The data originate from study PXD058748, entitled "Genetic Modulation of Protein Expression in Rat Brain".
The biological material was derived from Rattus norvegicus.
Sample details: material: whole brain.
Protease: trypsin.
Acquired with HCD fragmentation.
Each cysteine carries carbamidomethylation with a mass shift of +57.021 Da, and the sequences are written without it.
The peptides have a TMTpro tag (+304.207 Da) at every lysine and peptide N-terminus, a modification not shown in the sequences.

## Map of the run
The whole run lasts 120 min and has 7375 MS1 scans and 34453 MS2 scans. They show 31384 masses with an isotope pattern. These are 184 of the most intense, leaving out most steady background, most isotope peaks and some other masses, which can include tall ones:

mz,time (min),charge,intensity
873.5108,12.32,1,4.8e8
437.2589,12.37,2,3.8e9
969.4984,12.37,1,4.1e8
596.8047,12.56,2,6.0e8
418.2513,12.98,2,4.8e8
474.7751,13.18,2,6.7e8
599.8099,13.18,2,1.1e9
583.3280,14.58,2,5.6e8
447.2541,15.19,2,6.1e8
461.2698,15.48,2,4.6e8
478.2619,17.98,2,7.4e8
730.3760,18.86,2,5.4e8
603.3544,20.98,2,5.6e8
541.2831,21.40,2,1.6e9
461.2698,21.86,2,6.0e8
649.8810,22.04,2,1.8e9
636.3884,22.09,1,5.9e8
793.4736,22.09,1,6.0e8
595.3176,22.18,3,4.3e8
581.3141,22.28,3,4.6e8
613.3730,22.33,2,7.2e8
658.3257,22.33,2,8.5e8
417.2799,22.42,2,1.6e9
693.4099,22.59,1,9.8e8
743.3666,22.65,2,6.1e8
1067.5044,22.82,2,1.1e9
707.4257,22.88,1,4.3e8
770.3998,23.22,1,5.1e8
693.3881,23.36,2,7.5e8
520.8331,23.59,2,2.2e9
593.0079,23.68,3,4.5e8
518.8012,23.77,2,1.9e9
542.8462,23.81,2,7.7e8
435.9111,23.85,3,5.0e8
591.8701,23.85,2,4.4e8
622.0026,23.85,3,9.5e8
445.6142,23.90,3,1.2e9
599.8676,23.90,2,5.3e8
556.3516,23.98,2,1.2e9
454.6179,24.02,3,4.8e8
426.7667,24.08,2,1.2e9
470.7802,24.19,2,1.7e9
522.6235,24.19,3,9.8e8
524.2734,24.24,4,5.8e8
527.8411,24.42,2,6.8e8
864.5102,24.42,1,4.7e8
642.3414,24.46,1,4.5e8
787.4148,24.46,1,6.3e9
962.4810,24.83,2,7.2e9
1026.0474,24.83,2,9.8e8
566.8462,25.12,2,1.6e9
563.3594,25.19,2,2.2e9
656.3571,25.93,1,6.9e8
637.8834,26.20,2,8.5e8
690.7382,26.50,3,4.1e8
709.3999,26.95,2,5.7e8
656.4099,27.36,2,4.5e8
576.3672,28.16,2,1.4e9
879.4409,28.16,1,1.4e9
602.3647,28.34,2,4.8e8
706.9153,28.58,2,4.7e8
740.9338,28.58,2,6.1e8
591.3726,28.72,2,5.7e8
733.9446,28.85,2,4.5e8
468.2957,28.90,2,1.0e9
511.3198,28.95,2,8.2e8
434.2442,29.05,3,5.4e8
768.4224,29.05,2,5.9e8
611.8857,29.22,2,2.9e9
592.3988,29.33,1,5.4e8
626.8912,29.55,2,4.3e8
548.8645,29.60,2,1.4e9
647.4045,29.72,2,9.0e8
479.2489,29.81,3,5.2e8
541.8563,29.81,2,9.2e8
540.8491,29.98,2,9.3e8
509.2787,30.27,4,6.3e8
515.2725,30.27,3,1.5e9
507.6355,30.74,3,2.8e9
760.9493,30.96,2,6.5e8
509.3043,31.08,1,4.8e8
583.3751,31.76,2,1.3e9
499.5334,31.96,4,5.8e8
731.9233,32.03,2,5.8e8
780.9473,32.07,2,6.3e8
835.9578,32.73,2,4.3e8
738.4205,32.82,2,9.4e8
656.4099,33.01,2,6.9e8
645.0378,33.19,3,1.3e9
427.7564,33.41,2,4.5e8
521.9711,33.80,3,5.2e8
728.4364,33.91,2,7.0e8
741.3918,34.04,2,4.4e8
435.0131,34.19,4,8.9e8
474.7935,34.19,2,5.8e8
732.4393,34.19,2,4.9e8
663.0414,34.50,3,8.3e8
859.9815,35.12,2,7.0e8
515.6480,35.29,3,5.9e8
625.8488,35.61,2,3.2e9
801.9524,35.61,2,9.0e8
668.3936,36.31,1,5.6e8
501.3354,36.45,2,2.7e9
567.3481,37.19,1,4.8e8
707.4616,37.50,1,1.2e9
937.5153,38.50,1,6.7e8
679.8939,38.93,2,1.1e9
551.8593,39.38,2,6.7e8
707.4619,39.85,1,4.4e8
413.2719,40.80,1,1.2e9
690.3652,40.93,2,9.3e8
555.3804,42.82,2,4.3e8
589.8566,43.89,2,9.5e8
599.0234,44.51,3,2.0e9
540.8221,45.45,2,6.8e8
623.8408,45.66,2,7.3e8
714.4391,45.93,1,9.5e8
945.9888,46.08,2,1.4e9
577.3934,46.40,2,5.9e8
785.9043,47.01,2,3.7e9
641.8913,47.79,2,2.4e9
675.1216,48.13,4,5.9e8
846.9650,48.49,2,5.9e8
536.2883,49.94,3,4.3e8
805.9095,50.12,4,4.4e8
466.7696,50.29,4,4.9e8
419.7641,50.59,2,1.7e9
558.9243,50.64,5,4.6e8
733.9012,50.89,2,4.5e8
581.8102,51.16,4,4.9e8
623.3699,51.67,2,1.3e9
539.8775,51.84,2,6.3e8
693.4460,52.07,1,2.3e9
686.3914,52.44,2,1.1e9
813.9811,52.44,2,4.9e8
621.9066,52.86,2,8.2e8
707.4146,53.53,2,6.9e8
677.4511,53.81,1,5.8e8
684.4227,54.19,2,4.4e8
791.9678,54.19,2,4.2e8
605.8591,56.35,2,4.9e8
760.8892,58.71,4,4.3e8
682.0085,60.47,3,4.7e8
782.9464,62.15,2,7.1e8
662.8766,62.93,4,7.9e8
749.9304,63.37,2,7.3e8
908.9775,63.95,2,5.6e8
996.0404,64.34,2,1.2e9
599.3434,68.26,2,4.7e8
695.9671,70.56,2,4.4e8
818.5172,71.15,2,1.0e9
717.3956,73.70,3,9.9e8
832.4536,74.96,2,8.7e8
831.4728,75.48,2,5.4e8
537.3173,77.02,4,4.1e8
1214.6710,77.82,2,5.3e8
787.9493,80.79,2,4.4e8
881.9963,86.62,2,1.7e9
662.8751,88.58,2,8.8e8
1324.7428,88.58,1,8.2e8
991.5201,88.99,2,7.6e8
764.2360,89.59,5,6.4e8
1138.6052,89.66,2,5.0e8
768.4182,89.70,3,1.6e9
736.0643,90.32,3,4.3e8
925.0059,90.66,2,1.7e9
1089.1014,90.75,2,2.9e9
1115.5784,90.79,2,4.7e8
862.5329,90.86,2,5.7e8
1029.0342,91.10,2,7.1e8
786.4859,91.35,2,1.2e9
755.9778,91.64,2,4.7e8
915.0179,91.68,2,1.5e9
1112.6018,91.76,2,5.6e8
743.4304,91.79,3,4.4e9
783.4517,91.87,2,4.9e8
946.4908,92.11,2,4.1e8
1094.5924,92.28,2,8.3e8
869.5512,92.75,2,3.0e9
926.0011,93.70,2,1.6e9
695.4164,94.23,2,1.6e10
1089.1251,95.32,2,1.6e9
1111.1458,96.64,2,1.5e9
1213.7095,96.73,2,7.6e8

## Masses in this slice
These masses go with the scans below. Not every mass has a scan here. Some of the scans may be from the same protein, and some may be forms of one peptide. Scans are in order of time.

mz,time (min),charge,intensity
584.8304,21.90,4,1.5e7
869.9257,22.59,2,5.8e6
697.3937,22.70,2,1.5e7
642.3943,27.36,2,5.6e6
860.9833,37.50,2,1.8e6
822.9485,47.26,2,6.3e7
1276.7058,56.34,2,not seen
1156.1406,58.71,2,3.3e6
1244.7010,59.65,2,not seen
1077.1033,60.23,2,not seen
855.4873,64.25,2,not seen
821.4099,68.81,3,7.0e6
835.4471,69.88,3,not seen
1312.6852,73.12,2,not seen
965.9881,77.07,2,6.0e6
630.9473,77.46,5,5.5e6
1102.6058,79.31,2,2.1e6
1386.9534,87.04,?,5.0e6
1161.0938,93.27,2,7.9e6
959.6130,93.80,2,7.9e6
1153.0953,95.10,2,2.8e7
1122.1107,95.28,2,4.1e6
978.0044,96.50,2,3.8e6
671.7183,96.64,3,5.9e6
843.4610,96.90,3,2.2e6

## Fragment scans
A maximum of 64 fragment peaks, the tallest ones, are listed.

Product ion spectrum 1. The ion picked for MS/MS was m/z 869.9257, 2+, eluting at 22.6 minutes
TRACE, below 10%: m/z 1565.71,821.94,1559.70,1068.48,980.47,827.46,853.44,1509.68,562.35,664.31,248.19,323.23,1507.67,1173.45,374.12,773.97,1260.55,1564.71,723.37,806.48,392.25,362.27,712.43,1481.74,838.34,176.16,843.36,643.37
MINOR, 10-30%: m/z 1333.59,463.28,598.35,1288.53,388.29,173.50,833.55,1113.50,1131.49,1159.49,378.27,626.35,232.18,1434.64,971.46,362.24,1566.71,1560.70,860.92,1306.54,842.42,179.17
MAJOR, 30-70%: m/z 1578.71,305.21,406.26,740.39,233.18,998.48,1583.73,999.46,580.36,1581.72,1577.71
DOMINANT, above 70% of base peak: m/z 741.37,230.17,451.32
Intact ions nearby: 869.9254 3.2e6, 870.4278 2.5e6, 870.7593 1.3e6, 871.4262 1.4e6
What it could be: {"TGYDEECEK": "99%"}
Protein: Sodium- and chloride-dependent transporter XTRP3 (Slc6a20, Q64093)
Annotation: intact tag at 305.21, DEE internal at 374.12, a(1) at 378.27, b(1) at 406.26, y(1) at 451.32, b(2) at 463.28, y(2)-H2O at 562.35, y(2) at 580.36, a(3) at 598.35, b(3) at 626.35, b(4)-H2O at 723.37, y(3) at 740.39, b(4) at 741.37, precursor-H2O(2+) at 860.92, a(6) at 971.46, y(5)-H2O at 980.47, y(5) at 998.48, b(6) at 999.46, y(6) at 1113.50, a(7) at 1131.49, b(7) at 1159.49, a(8) at 1260.55, b(8) at 1288.53, y(8) at 1333.59

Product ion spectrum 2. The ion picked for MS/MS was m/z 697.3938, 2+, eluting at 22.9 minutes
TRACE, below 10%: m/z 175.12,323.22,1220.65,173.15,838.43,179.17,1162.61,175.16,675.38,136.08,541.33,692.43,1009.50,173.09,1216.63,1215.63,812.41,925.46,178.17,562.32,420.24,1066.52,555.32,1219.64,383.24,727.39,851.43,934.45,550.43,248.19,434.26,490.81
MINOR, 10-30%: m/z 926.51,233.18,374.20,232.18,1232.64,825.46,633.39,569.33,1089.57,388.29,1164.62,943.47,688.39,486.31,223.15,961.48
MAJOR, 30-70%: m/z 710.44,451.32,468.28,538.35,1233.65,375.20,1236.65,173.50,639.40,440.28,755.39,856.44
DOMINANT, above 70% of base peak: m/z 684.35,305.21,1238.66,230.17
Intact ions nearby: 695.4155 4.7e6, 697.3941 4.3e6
What it could be: {"YTDATSK": "99%"}
Protein: DnaJ homolog subfamily C member 3 (Dnajc3, Q9R0T3)
Annotation: Imm-Y at 136.08, AT internal at 173.09, intact tag at 305.21, a(1) at 440.28, y(1) at 451.32, b(1) at 468.28, y(2) at 538.35, a(2) at 541.33, b(2) at 569.33, y(3) at 639.40, b(3) at 684.35, precursor-H2O(2+) at 688.39, y(4)-H2O at 692.43, y(4) at 710.44, a(4) at 727.39, b(4) at 755.39, y(5) at 825.46, b(5)-H2O at 838.43, b(5) at 856.44, b(6)-H2O at 925.46, y(6) at 926.51, b(6) at 943.47

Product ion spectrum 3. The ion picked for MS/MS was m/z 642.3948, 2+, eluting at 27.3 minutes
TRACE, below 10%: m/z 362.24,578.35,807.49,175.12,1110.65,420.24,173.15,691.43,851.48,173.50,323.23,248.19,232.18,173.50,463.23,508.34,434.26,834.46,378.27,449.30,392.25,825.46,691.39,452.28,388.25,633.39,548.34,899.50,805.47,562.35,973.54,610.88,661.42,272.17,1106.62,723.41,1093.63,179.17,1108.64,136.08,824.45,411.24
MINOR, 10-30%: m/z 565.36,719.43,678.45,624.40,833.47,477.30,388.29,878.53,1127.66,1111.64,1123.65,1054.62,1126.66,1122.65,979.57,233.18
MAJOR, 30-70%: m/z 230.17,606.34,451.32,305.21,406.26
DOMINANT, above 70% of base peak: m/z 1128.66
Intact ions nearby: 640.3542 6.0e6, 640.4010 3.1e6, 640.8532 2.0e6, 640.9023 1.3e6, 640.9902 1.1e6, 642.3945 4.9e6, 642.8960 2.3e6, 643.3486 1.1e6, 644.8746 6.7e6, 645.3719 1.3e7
What it could be: {"TAEVAGK": "90%"}
Protein: AT hook containing transcription factor 1 (Ahctf1, A0A0G2K160)
Annotation: intact tag at 305.21, a(1) at 378.27, b(1) at 406.26, a(2) at 449.30, y(1) at 451.32, b(2) at 477.30, y(2) at 508.34, y(3)-NH3 at 562.35, a(3) at 578.35, b(3) at 606.34, precursor-H2O(2+) at 633.39, y(4)-NH3 at 661.42, y(4) at 678.45, a(6) at 805.47, y(5) at 807.49, b(6) at 833.47, y(6) at 878.53

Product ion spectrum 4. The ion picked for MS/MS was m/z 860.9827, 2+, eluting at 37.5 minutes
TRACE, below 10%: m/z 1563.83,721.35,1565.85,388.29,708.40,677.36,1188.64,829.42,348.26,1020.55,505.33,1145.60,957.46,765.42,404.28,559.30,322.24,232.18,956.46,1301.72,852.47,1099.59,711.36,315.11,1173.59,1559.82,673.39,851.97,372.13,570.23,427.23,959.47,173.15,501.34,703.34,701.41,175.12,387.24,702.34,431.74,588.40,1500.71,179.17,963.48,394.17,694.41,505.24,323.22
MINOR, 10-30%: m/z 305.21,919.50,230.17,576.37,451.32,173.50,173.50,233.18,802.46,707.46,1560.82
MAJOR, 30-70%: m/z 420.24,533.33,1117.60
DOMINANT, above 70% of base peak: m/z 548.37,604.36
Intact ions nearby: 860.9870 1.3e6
What it could be: {"DLAPTGPGCPK": "99%"}
Protein: Zinc finger FYVE domain-containing protein 26 (Zfyve26, D4A8G9)
Annotation: intact tag at 305.21, PGC internal at 315.11, GPGC internal at 372.13, b(1) at 420.24, y(5)(2+) at 431.74, y(1) at 451.32, a(2) at 505.33, b(2) at 533.33, y(2) at 548.37, y(8)(2+) at 559.30, PTGPGC internal at 570.23, a(3) at 576.37, b(3) at 604.36, b(4) at 701.41, y(3) at 708.40, y(4) at 765.42, b(5) at 802.46, precursor-H2O(2+) at 851.97, precursor-NH3(2+) at 852.47, y(6) at 919.50, y(7) at 1020.55, y(8)-H2O at 1099.59, y(8) at 1117.60, a(9) at 1145.60, b(9) at 1173.59, y(9) at 1188.64, y(10) at 1301.72

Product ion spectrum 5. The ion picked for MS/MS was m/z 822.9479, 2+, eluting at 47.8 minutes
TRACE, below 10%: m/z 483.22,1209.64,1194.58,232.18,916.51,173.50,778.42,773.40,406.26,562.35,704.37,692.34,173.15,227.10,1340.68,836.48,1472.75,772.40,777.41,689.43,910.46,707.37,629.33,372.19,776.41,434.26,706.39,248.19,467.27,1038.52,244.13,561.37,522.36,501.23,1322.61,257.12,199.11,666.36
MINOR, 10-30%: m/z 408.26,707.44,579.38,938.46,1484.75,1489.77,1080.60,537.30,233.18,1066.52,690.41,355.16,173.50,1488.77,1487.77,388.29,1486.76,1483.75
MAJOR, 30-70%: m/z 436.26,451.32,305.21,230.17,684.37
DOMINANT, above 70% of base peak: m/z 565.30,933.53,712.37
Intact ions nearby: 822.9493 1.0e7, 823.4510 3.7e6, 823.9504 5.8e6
What it could be: {"MEFPEQQK": "99%"}
Protein: Microtubule-associated protein 2 (Map2, P15146)
Annotation: PE-CO internal at 199.11, PE internal at 227.10, QQ internal at 257.12, intact tag at 305.21, PEQ internal at 355.16, a(1) at 408.26, b(1) at 436.26, y(1) at 451.32, y(5)(2+) at 467.27, PEQQ internal at 483.22, a(2) at 537.30, y(2)-H2O at 561.37, y(2)-NH3 at 562.35, b(2) at 565.30, y(2) at 579.38, a(3) at 684.37, y(3)-H2O at 689.43, y(3)-NH3 at 690.41, y(3) at 707.44, b(3) at 712.37, y(4) at 836.48, a(5) at 910.46, y(5)-NH3 at 916.51, y(5) at 933.53, b(5) at 938.46, a(6) at 1038.52, b(6) at 1066.52, y(6) at 1080.60, b(7) at 1194.58, y(7) at 1209.64

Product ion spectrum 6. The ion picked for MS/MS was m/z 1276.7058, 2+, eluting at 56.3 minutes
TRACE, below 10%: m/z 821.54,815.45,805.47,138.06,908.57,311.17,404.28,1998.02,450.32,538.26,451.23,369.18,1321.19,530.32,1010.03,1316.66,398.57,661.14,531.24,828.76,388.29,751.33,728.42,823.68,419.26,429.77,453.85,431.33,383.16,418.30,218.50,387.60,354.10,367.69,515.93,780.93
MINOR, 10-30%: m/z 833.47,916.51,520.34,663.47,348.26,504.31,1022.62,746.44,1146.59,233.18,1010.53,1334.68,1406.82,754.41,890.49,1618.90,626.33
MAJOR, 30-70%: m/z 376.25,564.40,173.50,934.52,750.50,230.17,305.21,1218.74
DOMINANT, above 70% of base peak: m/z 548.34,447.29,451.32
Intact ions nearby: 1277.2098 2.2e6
What it could be: {"AATPTSTPDSTPVNSASVLK": "99%"}
Protein: Actin filament-associated protein 1-like 2 (Afap1l2, A0A8I5ZSJ9)
Annotation: intact tag at 305.21, PVN internal at 311.17, a(1) at 348.26, b(1) at 376.25, b(2) at 447.29, y(1) at 451.32, a(3) at 520.34, b(3)-H2O at 530.32, b(3) at 548.34, y(2) at 564.40, y(3) at 663.47, b(5)-H2O at 728.42, b(5) at 746.44, y(4) at 750.50, a(6) at 805.47, b(6)-H2O at 815.45, y(5) at 821.54, b(6) at 833.47, y(6) at 908.57, b(7)-H2O at 916.51, b(7) at 934.52, y(7) at 1022.62, b(9) at 1146.59, y(9) at 1218.74, b(11)-H2O at 1316.66, b(11) at 1334.68, y(11) at 1406.82, y(13) at 1618.90

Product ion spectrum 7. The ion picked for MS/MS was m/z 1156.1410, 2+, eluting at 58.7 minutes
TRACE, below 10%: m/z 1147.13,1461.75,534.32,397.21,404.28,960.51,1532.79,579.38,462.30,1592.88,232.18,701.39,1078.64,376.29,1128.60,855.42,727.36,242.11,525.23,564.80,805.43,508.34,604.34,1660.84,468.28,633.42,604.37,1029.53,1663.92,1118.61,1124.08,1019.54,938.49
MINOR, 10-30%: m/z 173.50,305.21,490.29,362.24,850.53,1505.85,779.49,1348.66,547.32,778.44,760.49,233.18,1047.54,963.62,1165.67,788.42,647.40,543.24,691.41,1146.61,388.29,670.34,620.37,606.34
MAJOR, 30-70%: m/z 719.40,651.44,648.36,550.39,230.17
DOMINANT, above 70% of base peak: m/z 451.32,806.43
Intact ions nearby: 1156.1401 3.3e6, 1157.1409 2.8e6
What it could be: {"GQGTASPGSVSDLAQTVK": "99%"}
Protein: Adenylate cyclase type 9 (Adcy9, M0R5U4)
Annotation: SPG internal at 242.11, intact tag at 305.21, b(1) at 362.24, y(1) at 451.32, a(2) at 462.30, b(2) at 490.29, PGSVSD internal at 543.24, b(3) at 547.32, y(2) at 550.39, a(4) at 620.37, y(3)-H2O at 633.42, b(4) at 648.36, y(3) at 651.44, a(5) at 691.41, b(5)-H2O at 701.39, b(5) at 719.40, a(6) at 778.44, y(4) at 779.49, b(6)-H2O at 788.42, b(6) at 806.43, y(5) at 850.53, b(8) at 960.51, y(6) at 963.62, a(9) at 1019.54, b(9)-H2O at 1029.53, b(9) at 1047.54, y(7) at 1078.64, a(10) at 1118.61, b(10)-H2O at 1128.60, b(10) at 1146.61, precursor-H2O(2+) at 1147.13, y(8) at 1165.67, b(12) at 1348.66, b(13) at 1461.75, y(12) at 1505.85, b(14) at 1532.79, y(13) at 1592.88, b(15) at 1660.84, y(14) at 1663.92

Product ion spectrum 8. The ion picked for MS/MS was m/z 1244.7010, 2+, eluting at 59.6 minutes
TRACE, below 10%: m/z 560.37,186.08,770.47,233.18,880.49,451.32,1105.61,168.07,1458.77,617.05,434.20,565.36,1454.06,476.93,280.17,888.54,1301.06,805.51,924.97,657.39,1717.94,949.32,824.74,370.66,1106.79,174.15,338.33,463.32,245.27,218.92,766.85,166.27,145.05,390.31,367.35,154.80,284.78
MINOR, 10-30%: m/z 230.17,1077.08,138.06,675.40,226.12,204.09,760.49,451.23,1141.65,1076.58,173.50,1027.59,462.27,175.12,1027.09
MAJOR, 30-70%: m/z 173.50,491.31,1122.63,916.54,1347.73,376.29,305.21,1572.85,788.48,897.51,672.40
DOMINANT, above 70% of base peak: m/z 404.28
What it could be: {"VSPSIQPQPQPQPQPISLSR": "95%"}
Protein: Tensin 1 (Tns1, A0A8I6A656)
Annotation: y(1) at 175.12, QP internal at 226.12, intact tag at 305.21, a(1) at 376.29, b(1) at 404.28, QPQP internal at 451.23, y(4) at 462.27, a(2) at 463.32, b(2) at 491.31, a(3) at 560.37, b(4)-H2O at 657.39, y(6) at 672.40, b(4) at 675.40, a(5) at 760.49, b(5)-H2O at 770.47, b(5) at 788.48, y(8)-NH3 at 880.49, a(6) at 888.54, y(8) at 897.51, b(6) at 916.54, y(10)-NH3 at 1105.61, y(10) at 1122.63, b(8) at 1141.65, y(12) at 1347.73, y(13)-NH3 at 1458.77, y(14) at 1572.85

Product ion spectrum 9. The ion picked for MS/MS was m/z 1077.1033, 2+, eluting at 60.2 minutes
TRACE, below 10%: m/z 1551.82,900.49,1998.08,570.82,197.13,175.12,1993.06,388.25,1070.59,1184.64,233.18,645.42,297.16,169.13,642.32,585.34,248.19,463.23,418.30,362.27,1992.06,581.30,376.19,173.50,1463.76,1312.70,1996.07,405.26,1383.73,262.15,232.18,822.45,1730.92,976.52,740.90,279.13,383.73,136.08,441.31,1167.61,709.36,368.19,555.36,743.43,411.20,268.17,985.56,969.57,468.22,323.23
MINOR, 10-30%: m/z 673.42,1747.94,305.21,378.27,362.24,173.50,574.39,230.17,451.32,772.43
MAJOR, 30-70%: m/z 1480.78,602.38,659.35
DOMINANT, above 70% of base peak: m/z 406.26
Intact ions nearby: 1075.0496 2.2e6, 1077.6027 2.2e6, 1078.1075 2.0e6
What it could be: {"TPVAPAQNGIQLPVSNSR": "99%"}
Protein: Tubulin--tyrosine ligase (Ttl, Q9QXJ0)
Annotation: PV-CO internal at 169.13, y(1) at 175.12, PV internal at 197.13, y(2) at 262.15, PVA internal at 268.17, PAQ internal at 297.16, intact tag at 305.21, APAQ internal at 368.19, y(3) at 376.19, a(1) at 378.27, b(1) at 406.26, PAQN internal at 411.20, y(4) at 463.23, PAQNG internal at 468.22, a(3) at 574.39, PAQNGI internal at 581.30, b(3) at 602.38, y(6)-NH3 at 642.32, a(4) at 645.42, y(6) at 659.35, b(4) at 673.42, y(14)(2+) at 740.90, y(7) at 772.43, y(8) at 900.49, b(7) at 969.57, y(10) at 1070.59, y(11)-NH3 at 1167.61, y(11) at 1184.64, y(12) at 1312.70, y(13) at 1383.73, y(14)-NH3 at 1463.76, y(14) at 1480.78, y(15) at 1551.82, y(17)-NH3 at 1730.92, y(17) at 1747.94

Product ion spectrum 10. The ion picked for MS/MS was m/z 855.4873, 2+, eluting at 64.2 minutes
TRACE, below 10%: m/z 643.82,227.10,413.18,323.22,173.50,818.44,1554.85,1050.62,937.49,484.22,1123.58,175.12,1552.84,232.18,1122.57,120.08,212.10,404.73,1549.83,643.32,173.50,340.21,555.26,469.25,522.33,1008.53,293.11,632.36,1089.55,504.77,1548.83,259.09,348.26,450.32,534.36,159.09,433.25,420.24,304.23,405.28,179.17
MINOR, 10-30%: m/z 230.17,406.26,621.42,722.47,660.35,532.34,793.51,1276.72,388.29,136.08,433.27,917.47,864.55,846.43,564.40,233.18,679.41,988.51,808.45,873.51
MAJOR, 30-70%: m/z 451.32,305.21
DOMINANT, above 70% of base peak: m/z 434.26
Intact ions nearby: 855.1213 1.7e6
What it could be: {"EPEWAATGLK": "99%"}
Protein: Striated muscle-specific serine/threonine-protein kinase (Speg, Q63638)
Annotation: Imm-W at 159.09, PE internal at 227.10, intact tag at 305.21, a(1) at 406.26, PEW internal at 413.18, b(1) at 434.26, y(1) at 451.32, PEWA internal at 484.22, PEWAA internal at 555.26, y(2) at 564.40, y(3) at 621.42, a(3) at 632.36, b(3) at 660.35, y(4) at 722.47, y(5) at 793.51, a(4) at 818.44, b(4) at 846.43, y(6) at 864.55, b(5) at 917.47, b(6) at 988.51, y(7) at 1050.62, b(7) at 1089.55, y(9) at 1276.72

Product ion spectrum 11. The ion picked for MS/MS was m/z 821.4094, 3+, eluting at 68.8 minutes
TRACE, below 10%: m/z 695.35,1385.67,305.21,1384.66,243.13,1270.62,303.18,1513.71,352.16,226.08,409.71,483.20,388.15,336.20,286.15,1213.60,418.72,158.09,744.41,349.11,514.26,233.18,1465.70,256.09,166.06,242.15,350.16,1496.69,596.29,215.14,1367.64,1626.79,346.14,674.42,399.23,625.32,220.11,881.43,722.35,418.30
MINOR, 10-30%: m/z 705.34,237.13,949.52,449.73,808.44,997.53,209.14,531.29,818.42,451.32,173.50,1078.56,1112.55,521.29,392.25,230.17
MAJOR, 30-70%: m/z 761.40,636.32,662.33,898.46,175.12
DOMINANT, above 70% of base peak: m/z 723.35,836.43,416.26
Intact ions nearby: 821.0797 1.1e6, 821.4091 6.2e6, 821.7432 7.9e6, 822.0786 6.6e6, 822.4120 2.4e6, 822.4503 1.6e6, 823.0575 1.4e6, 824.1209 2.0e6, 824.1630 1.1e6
What it could be: {"SEDSILENGTDVHVMDLQR": "99%"}
Protein: LRR binding FLII interacting protein 1 (Lrrfip1, A0A8I6A6Y5)
Annotation: y(1)-NH3 at 158.09, y(1) at 175.12, VH-CO internal at 209.14, LE-CO internal at 215.14, VH internal at 237.13, LQ internal at 242.15, LE internal at 243.13, y(2)-NH3 at 286.15, y(2) at 303.18, intact tag at 305.21, VHV internal at 336.20, VMD internal at 346.14, DVH internal at 352.16, NGTD internal at 388.15, b(1) at 392.25, y(3)-NH3 at 399.23, y(3) at 416.26, y(7)(2+) at 449.73, HVMD internal at 483.20, y(4)-NH3 at 514.26, b(2) at 521.29, y(4) at 531.29, b(3) at 636.32, y(5) at 662.33, a(4) at 695.35, b(4)-H2O at 705.34, b(4) at 723.35, y(6) at 761.40, a(5) at 808.44, b(5)-H2O at 818.42, b(5) at 836.43, y(7)-NH3 at 881.43, y(7) at 898.46, b(6) at 949.52, y(8) at 997.53, b(7) at 1078.56, y(9) at 1112.55, y(10) at 1213.60, y(11) at 1270.62, y(12)-NH3 at 1367.64, y(12) at 1384.66, y(12) isotope at 1385.67, b(11) at 1465.70, y(13)-NH3 at 1496.69, y(13) at 1513.71, y(14) at 1626.79

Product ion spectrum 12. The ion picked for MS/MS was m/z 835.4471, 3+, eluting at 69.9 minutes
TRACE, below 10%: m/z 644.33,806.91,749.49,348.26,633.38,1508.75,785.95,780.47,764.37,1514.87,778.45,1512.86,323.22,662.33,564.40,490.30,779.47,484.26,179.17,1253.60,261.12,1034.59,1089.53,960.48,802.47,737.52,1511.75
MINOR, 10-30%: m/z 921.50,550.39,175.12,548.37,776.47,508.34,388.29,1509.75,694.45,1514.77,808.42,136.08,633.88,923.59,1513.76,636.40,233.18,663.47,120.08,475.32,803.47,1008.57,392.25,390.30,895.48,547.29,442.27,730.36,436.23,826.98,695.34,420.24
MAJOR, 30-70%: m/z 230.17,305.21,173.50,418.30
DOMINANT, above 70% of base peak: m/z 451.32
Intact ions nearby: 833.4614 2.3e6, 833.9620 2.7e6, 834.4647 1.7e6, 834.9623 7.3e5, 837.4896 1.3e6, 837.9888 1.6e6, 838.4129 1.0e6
What it could be: {"IIYHM[Oxidation]DEEETPYLVK": "99%"}
Protein: Segment polarity protein dishevelled homolog DVL-1 (Dvl1, Q9WVB9)
Annotation: Imm-Y at 136.08, intact tag at 305.21, a(1) at 390.30, b(1) at 418.30, y(1) at 451.32, b(6)(2+) at 547.29, y(2) at 550.39, y(3) at 663.47, b(3) at 694.45, y(5) at 923.59, y(10)-NH3 at 1509.75

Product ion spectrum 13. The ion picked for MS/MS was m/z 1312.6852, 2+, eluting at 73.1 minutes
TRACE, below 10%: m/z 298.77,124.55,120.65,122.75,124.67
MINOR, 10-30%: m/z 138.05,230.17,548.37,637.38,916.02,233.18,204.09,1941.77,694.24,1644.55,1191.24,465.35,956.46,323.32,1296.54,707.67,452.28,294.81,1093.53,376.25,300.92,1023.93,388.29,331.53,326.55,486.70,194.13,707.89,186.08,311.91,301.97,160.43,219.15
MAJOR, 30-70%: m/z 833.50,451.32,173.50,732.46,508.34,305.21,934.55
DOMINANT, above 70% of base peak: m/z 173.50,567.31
What it could be: {"FDPYEHEALFHTPVEGK": "99%"}
Protein: GrpE protein homolog 1, mitochondrial (Grpel1, P97576)
Annotation: intact tag at 305.21, y(1) at 451.32, b(1) at 452.28, y(2) at 508.34, b(2) at 567.31, y(3) at 637.38, y(5) at 833.50, y(6) at 934.55, b(5) at 956.46, b(6) at 1093.53

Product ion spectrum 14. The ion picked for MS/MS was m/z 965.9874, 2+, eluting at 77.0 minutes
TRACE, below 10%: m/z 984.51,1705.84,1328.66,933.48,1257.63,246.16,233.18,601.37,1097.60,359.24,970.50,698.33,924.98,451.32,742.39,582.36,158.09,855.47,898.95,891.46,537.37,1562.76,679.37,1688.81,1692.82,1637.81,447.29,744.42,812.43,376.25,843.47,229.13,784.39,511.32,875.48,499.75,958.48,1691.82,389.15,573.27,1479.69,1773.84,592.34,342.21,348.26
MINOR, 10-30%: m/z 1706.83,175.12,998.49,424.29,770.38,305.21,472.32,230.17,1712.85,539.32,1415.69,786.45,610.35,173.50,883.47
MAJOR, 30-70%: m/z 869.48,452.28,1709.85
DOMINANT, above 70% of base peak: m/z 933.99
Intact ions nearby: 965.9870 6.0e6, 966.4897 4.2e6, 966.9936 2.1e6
What it could be: {"FSACIDM[Oxidation]GQELLAR": "99%"}
Protein: Spectrin beta chain, non-erythrocytic 2 (Sptbn2, Q9QWN8)
Annotation: y(1)-NH3 at 158.09, y(1) at 175.12, y(2)-NH3 at 229.13, y(2) at 246.16, intact tag at 305.21, y(3)-NH3 at 342.21, y(3) at 359.24, CID internal at 389.15, a(1) at 424.29, b(1) at 452.28, y(4) at 472.32, a(2) at 511.32, b(2) at 539.32, a(3) at 582.36, b(3)-H2O at 592.34, y(5) at 601.37, b(3) at 610.35, a(4) at 742.39, b(4) at 770.38, y(7) at 786.45, a(5) at 855.47, y(8)-CH4SO at 869.48, b(5) at 883.47, y(8) at 933.48, precursor-CH4SO(2+) at 933.99, a(6) at 970.50, y(9)-CH4SO at 984.51, b(6) at 998.49, y(10)-CH4SO at 1097.60, y(11)-CH4SO at 1257.63, y(12)-CH4SO at 1328.66, y(13)-CH4SO at 1415.69, y(13) at 1479.69

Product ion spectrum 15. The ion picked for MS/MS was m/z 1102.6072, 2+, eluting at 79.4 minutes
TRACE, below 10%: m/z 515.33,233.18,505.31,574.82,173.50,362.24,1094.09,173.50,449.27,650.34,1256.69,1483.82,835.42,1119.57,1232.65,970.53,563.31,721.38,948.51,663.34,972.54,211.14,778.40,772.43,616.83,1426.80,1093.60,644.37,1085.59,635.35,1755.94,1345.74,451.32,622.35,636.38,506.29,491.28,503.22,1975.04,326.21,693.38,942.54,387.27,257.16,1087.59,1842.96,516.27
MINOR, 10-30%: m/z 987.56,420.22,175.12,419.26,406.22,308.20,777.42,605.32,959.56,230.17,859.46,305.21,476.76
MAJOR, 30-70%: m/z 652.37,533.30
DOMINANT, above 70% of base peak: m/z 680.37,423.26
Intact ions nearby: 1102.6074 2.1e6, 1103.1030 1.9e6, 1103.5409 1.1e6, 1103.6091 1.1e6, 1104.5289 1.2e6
What it could be: {"GSGGSAGGLGNLISQEQLVR": "90%"}
Protein: Glycerol-3-phosphate acyltransferase 1, mitochondrial (Gpam, P97564)
Annotation: y(1) at 175.12, y(2)-NH3 at 257.16, intact tag at 305.21, b(1) at 362.24, y(3) at 387.27, b(2) at 449.27, b(3) at 506.29, y(4) at 515.33, b(4) at 563.31, a(5) at 622.35, y(5) at 644.37, b(5) at 650.34, a(6) at 693.38, b(6) at 721.38, y(6) at 772.43, b(7) at 778.40, b(8) at 835.42, y(7) at 859.46, b(9) at 948.51, y(8) at 972.54, precursor-H2O(2+) at 1093.60, precursor-NH3(2+) at 1094.09, b(11) at 1119.57, b(12) at 1232.65, y(11) at 1256.69, b(13) at 1345.74, y(13) at 1426.80, y(14) at 1483.82, y(18) at 1755.94, y(19) at 1842.96

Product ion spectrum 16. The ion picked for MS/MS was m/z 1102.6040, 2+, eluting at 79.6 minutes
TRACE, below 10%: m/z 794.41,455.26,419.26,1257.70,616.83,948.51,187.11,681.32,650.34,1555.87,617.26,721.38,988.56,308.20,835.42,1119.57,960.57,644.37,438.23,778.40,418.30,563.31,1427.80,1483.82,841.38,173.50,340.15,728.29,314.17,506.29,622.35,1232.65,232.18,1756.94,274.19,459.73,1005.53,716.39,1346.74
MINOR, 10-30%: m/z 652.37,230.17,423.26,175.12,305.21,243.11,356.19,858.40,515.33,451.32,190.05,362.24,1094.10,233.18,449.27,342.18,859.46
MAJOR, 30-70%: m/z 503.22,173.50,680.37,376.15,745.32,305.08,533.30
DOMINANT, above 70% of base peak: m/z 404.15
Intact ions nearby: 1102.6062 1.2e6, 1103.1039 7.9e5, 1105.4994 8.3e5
The same precursor as scan 15 and at about the same time. Shared peaks include scan 15's b(9), b(11), b(12), y(1), y(4), y(5), y(7) and y(14).
What it could be: {"GSGGSAGGLGNLISQEQLVR": "99%"}
Protein: Glycerol-3-phosphate acyltransferase 1, mitochondrial (Gpam, P97564)
Annotation: y(1) at 175.12, y(2) at 274.19, intact tag at 305.21, b(1) at 362.24, b(2) at 449.27, b(3) at 506.29, y(4) at 515.33, b(4) at 563.31, a(5) at 622.35, y(5) at 644.37, b(5) at 650.34, b(6) at 721.38, b(7) at 778.40, b(8) at 835.42, y(7) at 859.46, b(9) at 948.51, b(10) at 1005.53, precursor-NH3(2+) at 1094.10, b(11) at 1119.57, b(12) at 1232.65, y(14) at 1483.82

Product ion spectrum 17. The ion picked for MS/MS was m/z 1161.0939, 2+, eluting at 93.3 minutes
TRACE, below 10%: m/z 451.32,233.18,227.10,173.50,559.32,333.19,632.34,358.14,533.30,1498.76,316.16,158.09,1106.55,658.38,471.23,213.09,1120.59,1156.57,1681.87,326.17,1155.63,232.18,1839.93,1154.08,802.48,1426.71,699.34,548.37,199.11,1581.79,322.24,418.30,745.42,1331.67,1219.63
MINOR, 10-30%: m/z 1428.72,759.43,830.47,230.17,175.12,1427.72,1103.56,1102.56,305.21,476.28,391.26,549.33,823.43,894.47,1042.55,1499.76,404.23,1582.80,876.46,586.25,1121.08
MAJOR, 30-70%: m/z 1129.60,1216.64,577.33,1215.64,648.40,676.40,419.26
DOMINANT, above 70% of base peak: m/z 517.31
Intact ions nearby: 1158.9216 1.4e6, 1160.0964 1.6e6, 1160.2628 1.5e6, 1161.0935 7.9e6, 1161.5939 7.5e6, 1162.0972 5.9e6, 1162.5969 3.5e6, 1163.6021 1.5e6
What it could be: {"NGTVM[Oxidation]APDLPEMLDLAGTR": "99%"}
Protein: Microtubule-associated protein 2 (Map2, P15146)
Annotation: y(1)-NH3 at 158.09, y(1) at 175.12, PE-CO internal at 199.11, PD internal at 213.09, PE internal at 227.10, intact tag at 305.21, y(3)-NH3 at 316.16, PDL internal at 326.17, y(3) at 333.19, PEM internal at 358.14, a(1) at 391.26, y(4) at 404.23, b(1) at 419.26, LPEM internal at 471.23, b(2) at 476.28, y(5) at 517.31, a(3) at 549.33, b(3)-H2O at 559.32, b(3) at 577.33, PEMLD internal at 586.25, y(6) at 632.34, a(4) at 648.40, b(4)-H2O at 658.38, b(4) at 676.40, PEMLDL internal at 699.34, y(7) at 745.42, b(5)-CH4SO at 759.43, b(5) at 823.43, b(6)-CH4SO at 830.47, y(8) at 876.46, b(6) at 894.47, b(8)-CH4SO at 1042.55, y(10) at 1102.56, y(10) isotope at 1103.56, b(8) at 1106.55, b(9)-CH4SO at 1155.63, y(11) at 1215.64, y(11) isotope at 1216.64, b(9) at 1219.63, y(13) at 1427.72, y(13) isotope at 1428.72, y(14) at 1498.76, y(15)-CH4SO at 1581.79

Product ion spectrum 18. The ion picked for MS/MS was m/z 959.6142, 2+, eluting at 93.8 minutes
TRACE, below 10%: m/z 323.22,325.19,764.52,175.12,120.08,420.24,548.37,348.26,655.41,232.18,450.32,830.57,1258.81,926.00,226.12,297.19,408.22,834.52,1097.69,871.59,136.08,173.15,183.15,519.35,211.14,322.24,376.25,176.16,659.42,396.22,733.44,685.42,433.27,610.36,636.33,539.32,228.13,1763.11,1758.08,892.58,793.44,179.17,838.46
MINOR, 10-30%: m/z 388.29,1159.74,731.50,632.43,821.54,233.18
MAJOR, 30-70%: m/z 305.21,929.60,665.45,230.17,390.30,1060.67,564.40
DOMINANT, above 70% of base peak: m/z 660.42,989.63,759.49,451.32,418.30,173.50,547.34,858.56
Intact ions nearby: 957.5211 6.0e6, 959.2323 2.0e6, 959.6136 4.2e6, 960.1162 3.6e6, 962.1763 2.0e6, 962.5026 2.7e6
What it could be: {"IELVVAPAGVTLK": "99%"}
Protein: Inosine-5'-monophosphate dehydrogenase 1 (Impdh1, D3ZLZ7)
Annotation: PAG internal at 226.12, AGV internal at 228.13, intact tag at 305.21, PAGV internal at 325.19, a(1) at 390.30, b(1) at 418.30, y(1) at 451.32, a(2) at 519.35, PAGVTL internal at 539.32, b(2) at 547.34, y(2) at 564.40, a(3) at 632.43, b(3) at 660.42, y(3) at 665.45, a(4) at 731.50, b(4) at 759.49, y(4) at 764.52, y(5) at 821.54, a(5) at 830.57, b(5) at 858.56, y(6) at 892.58, b(6) at 929.60, y(7) at 989.63, y(8) at 1060.67, b(8) at 1097.69, y(9) at 1159.74, y(10) at 1258.81

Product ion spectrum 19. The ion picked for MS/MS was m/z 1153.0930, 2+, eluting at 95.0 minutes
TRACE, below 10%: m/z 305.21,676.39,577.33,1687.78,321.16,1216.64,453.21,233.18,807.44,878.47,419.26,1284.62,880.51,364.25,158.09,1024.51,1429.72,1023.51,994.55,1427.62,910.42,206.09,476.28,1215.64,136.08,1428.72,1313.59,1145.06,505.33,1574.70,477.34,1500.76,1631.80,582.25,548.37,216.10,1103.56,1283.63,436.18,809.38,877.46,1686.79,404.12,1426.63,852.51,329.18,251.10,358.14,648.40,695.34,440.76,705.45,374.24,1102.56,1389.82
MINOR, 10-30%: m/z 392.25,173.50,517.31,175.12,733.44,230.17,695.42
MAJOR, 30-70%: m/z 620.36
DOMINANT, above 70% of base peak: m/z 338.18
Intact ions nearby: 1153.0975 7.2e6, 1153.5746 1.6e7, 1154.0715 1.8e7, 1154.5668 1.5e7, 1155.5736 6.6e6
Compared with scan 17, the neutral mass is about 16.00 Da lighter. The peaks in common include that scan's b(1), b(2), b(3), b(4), y(1), y(5), y(10) and y(11). Shifted by that mass: that scan's b(5) to 807.44, b(6) to 878.47.
What it could be: {"NGTVMAPDLPEMLDLAGTR": "99%"}
Protein: Microtubule-associated protein 2 (Map2, P15146)
Annotation: y(1)-NH3 at 158.09, y(1) at 175.12, intact tag at 305.21, b(1) at 419.26, b(2) at 476.28, y(5) at 517.31, b(3) at 577.33, a(4) at 648.40, b(4) at 676.39, b(5) at 807.44, b(6) at 878.47, y(10) at 1102.56, y(10) isotope at 1103.56, y(11) at 1215.64, b(11) at 1429.72
Probably co-isolated: SLDLFNCEITNLEDYR/2 at m/z 1153.57, with y(2) at 338.18, y(3) at 453.21, b(2) at 505.33, y(4) at 582.25, b(3) at 620.36, y(5) at 695.34, b(4) at 733.44, y(6) at 809.38, b(5) at 880.51, y(7) at 910.42, b(6) at 994.55, y(8) at 1023.51, b(8) at 1283.63, y(11) at 1426.63, y(13) at 1686.79

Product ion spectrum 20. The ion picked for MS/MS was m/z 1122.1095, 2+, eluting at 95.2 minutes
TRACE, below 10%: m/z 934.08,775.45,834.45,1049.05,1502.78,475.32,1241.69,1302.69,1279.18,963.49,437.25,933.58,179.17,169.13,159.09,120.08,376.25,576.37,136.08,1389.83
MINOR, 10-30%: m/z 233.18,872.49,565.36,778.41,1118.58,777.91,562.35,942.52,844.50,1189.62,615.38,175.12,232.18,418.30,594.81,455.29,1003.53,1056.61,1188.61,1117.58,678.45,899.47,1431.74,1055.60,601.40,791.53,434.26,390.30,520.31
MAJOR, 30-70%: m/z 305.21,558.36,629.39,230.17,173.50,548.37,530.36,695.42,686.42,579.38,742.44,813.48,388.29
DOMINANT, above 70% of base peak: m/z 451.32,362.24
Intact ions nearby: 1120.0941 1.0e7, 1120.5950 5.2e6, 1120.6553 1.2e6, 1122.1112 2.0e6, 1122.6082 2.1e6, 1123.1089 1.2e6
What it could be: {"GPVAGWMNALEAYQK": "99%"}
Protein: Cytosolic non-specific dipeptidase (Cndp2, Q6Q0N1)
Annotation: Imm-Y at 136.08, Imm-W at 159.09, intact tag at 305.21, b(1) at 362.24, y(1) at 451.32, a(3) at 530.36, b(3) at 558.36, y(2)-NH3 at 562.35, y(2) at 579.38, a(4) at 601.40, b(4) at 629.39, b(5) at 686.42, y(3) at 742.44, y(4) at 813.48, a(6) at 844.50, b(6) at 872.49, y(5) at 942.52, b(7) at 1003.53, y(6) at 1055.60, y(6) isotope at 1056.61, b(8) at 1117.58, b(9) at 1188.61, b(9) isotope at 1189.62

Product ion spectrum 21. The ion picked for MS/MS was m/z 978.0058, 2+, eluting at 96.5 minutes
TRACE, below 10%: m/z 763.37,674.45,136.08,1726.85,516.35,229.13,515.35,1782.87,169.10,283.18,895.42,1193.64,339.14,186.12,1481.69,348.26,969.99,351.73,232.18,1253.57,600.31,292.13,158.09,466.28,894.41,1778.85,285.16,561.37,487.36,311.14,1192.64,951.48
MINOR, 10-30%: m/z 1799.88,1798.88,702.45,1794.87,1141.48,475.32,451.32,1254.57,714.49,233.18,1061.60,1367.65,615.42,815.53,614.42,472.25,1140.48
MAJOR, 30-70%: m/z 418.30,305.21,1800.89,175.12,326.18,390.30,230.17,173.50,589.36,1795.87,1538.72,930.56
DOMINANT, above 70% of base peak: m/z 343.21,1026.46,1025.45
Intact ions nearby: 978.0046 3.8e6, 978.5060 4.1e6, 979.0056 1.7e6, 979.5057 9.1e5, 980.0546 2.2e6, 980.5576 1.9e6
What it could be: {"LGNLLDMMYQEPAR": "99%"}
Protein: Deoxyguanosine kinase (Dguok, D3ZDE4)
Annotation: Imm-Y at 136.08, y(1)-NH3 at 158.09, PA internal at 169.10, y(1) at 175.12, y(2)-NH3 at 229.13, GNL internal at 285.16, YQ internal at 292.13, intact tag at 305.21, y(3)-NH3 at 326.18, y(3) at 343.21, a(1) at 390.30, b(1) at 418.30, y(4) at 472.25, b(2) at 475.32, a(3) at 561.37, b(3) at 589.36, y(5) at 600.31, a(4) at 674.45, b(4) at 702.45, y(6) at 763.37, b(5) at 815.53, y(7) at 894.41, b(6) at 930.56, y(8) at 1025.45, y(8) isotope at 1026.46, b(7) at 1061.60, y(9) at 1140.48, b(8) at 1192.64, b(8) isotope at 1193.64, y(10) at 1253.57

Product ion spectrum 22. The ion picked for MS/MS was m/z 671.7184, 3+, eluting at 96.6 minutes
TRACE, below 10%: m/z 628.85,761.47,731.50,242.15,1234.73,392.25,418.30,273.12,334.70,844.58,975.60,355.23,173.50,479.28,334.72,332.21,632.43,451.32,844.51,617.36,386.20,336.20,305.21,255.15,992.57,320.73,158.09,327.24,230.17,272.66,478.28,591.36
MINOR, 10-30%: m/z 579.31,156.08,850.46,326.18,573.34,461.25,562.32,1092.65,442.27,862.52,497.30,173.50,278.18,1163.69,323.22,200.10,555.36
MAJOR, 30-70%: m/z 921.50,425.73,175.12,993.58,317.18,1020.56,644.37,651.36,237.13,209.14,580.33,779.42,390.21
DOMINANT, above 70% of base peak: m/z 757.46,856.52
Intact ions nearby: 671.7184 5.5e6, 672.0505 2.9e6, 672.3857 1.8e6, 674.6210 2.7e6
What it could be: {"SSTAQAAVHVIAGLLDR": "99%"}
Protein: Secernin-2 (Scrn2, Q6AYR8)
Annotation: y(1)-NH3 at 158.09, y(1) at 175.12, AQ internal at 200.10, VH-CO internal at 209.14, VH internal at 237.13, AAV internal at 242.15, y(2)-NH3 at 273.12, intact tag at 305.21, VHV internal at 336.20, IAGL internal at 355.23, y(3)-NH3 at 386.20, b(1) at 392.25, b(2) at 479.28, y(9)(2+) at 497.30, b(3)-H2O at 562.32, y(5) at 573.34, b(9)(2+) at 579.31, b(3) at 580.33, b(10)(2+) at 628.85, y(6) at 644.37, b(4) at 651.36, y(7) at 757.46, b(5) at 779.42, b(6) at 850.46, y(8) at 856.52, b(7) at 921.50, a(8) at 992.57, y(9) at 993.58, b(8) at 1020.56, y(10) at 1092.65, y(11) at 1163.69, y(12) at 1234.73

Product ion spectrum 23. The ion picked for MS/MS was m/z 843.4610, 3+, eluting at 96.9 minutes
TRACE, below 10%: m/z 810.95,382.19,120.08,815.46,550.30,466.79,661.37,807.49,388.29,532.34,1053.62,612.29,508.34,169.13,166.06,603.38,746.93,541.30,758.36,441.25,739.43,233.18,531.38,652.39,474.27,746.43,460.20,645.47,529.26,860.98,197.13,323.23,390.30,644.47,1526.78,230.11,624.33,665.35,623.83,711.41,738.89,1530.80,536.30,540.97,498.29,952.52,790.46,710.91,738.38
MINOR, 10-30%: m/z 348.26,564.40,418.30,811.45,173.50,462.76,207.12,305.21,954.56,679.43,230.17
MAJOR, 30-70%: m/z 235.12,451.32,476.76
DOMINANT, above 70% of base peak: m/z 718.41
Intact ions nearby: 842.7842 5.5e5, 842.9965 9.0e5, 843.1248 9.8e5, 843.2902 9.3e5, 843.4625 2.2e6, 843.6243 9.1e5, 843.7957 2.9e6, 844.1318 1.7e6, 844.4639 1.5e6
What it could be: {"LNADPHFFTQVFQDLK": "99%"}
Protein: Cyclin-dependent kinase 5 regulatory subunit 2 (Cdk5r2, F1M491)
Annotation: Imm-F at 120.08, PH-CO internal at 207.12, TQ internal at 230.11, PH internal at 235.12, intact tag at 305.21, PHF internal at 382.19, a(1) at 390.30, b(1) at 418.30, y(1) at 451.32, b(6)(2+) at 476.76, PHFF internal at 529.26, b(2) at 532.34, b(7)(2+) at 550.30, y(2) at 564.40, b(3) at 603.38, b(8)(2+) at 623.83, b(8)(2+) isotope at 624.33, b(9)-H2O(2+) at 665.35, y(3) at 679.43, b(4) at 718.41, b(10)(2+) at 738.38, b(10)(2+) isotope at 738.89, PHFFTQ internal at 758.36, y(4)-NH3 at 790.46, y(4) at 807.49, b(5) at 815.46, b(6) at 952.52, y(5) at 954.56, y(6) at 1053.62

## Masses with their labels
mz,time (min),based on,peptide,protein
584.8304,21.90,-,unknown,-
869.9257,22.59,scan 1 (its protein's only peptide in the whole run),TGYDEECEK,Slc6a20 (rests on one peptide)
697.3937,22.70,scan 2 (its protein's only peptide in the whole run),YTDATSK,Dnajc3 (rests on one peptide)
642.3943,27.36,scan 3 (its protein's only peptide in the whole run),TAEVAGK,Ahctf1 (rests on one peptide)
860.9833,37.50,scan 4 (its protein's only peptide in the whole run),DLAPTGPGCPK,Zfyve26 (rests on one peptide)
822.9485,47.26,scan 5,MEFPEQQK,Map2
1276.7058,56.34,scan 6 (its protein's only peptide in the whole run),AATPTSTPDSTPVNSASVLK,Afap1l2 (rests on one peptide)
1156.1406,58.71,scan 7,GQGTASPGSVSDLAQTVK,Adcy9
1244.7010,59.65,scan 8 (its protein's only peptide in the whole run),VSPSIQPQPQPQPQPISLSR,Tns1 (rests on one peptide)
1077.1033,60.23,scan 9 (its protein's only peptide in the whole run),TPVAPAQNGIQLPVSNSR,Ttl (rests on one peptide)
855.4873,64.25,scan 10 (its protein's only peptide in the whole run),EPEWAATGLK,Speg (rests on one peptide)
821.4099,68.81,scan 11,SEDSILENGTDVHVMDLQR,Lrrfip1
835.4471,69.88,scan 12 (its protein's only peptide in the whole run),IIYHM[Oxidation]DEEETPYLVK,Dvl1 (rests on one peptide)
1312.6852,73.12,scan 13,FDPYEHEALFHTPVEGK,Grpel1
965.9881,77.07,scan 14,FSACIDM[Oxidation]GQELLAR,Sptbn2
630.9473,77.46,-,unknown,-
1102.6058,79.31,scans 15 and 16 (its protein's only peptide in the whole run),GSGGSAGGLGNLISQEQLVR,Gpam (rests on one peptide)
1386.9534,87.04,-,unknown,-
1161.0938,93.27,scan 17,NGTVM[Oxidation]APDLPEMLDLAGTR,Map2
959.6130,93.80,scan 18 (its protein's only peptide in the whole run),IELVVAPAGVTLK,Impdh1 (rests on one peptide)
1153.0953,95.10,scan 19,NGTVMAPDLPEMLDLAGTR,Map2
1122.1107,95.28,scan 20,GPVAGWMNALEAYQK,Cndp2
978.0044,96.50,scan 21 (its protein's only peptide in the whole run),LGNLLDMMYQEPAR,Dguok (rests on one peptide)
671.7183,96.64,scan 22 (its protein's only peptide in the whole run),SSTAQAAVHVIAGLLDR,Scrn2 (rests on one peptide)
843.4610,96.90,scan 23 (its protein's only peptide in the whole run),LNADPHFFTQVFQDLK,Cdk5r2 (rests on one peptide)

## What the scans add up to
- Scans 5, 17 and 19: 2 peptides of Microtubule-associated protein 2 (Map2, P15146). These scans cover residues 159-166 and 802-820 of its 1861 residues.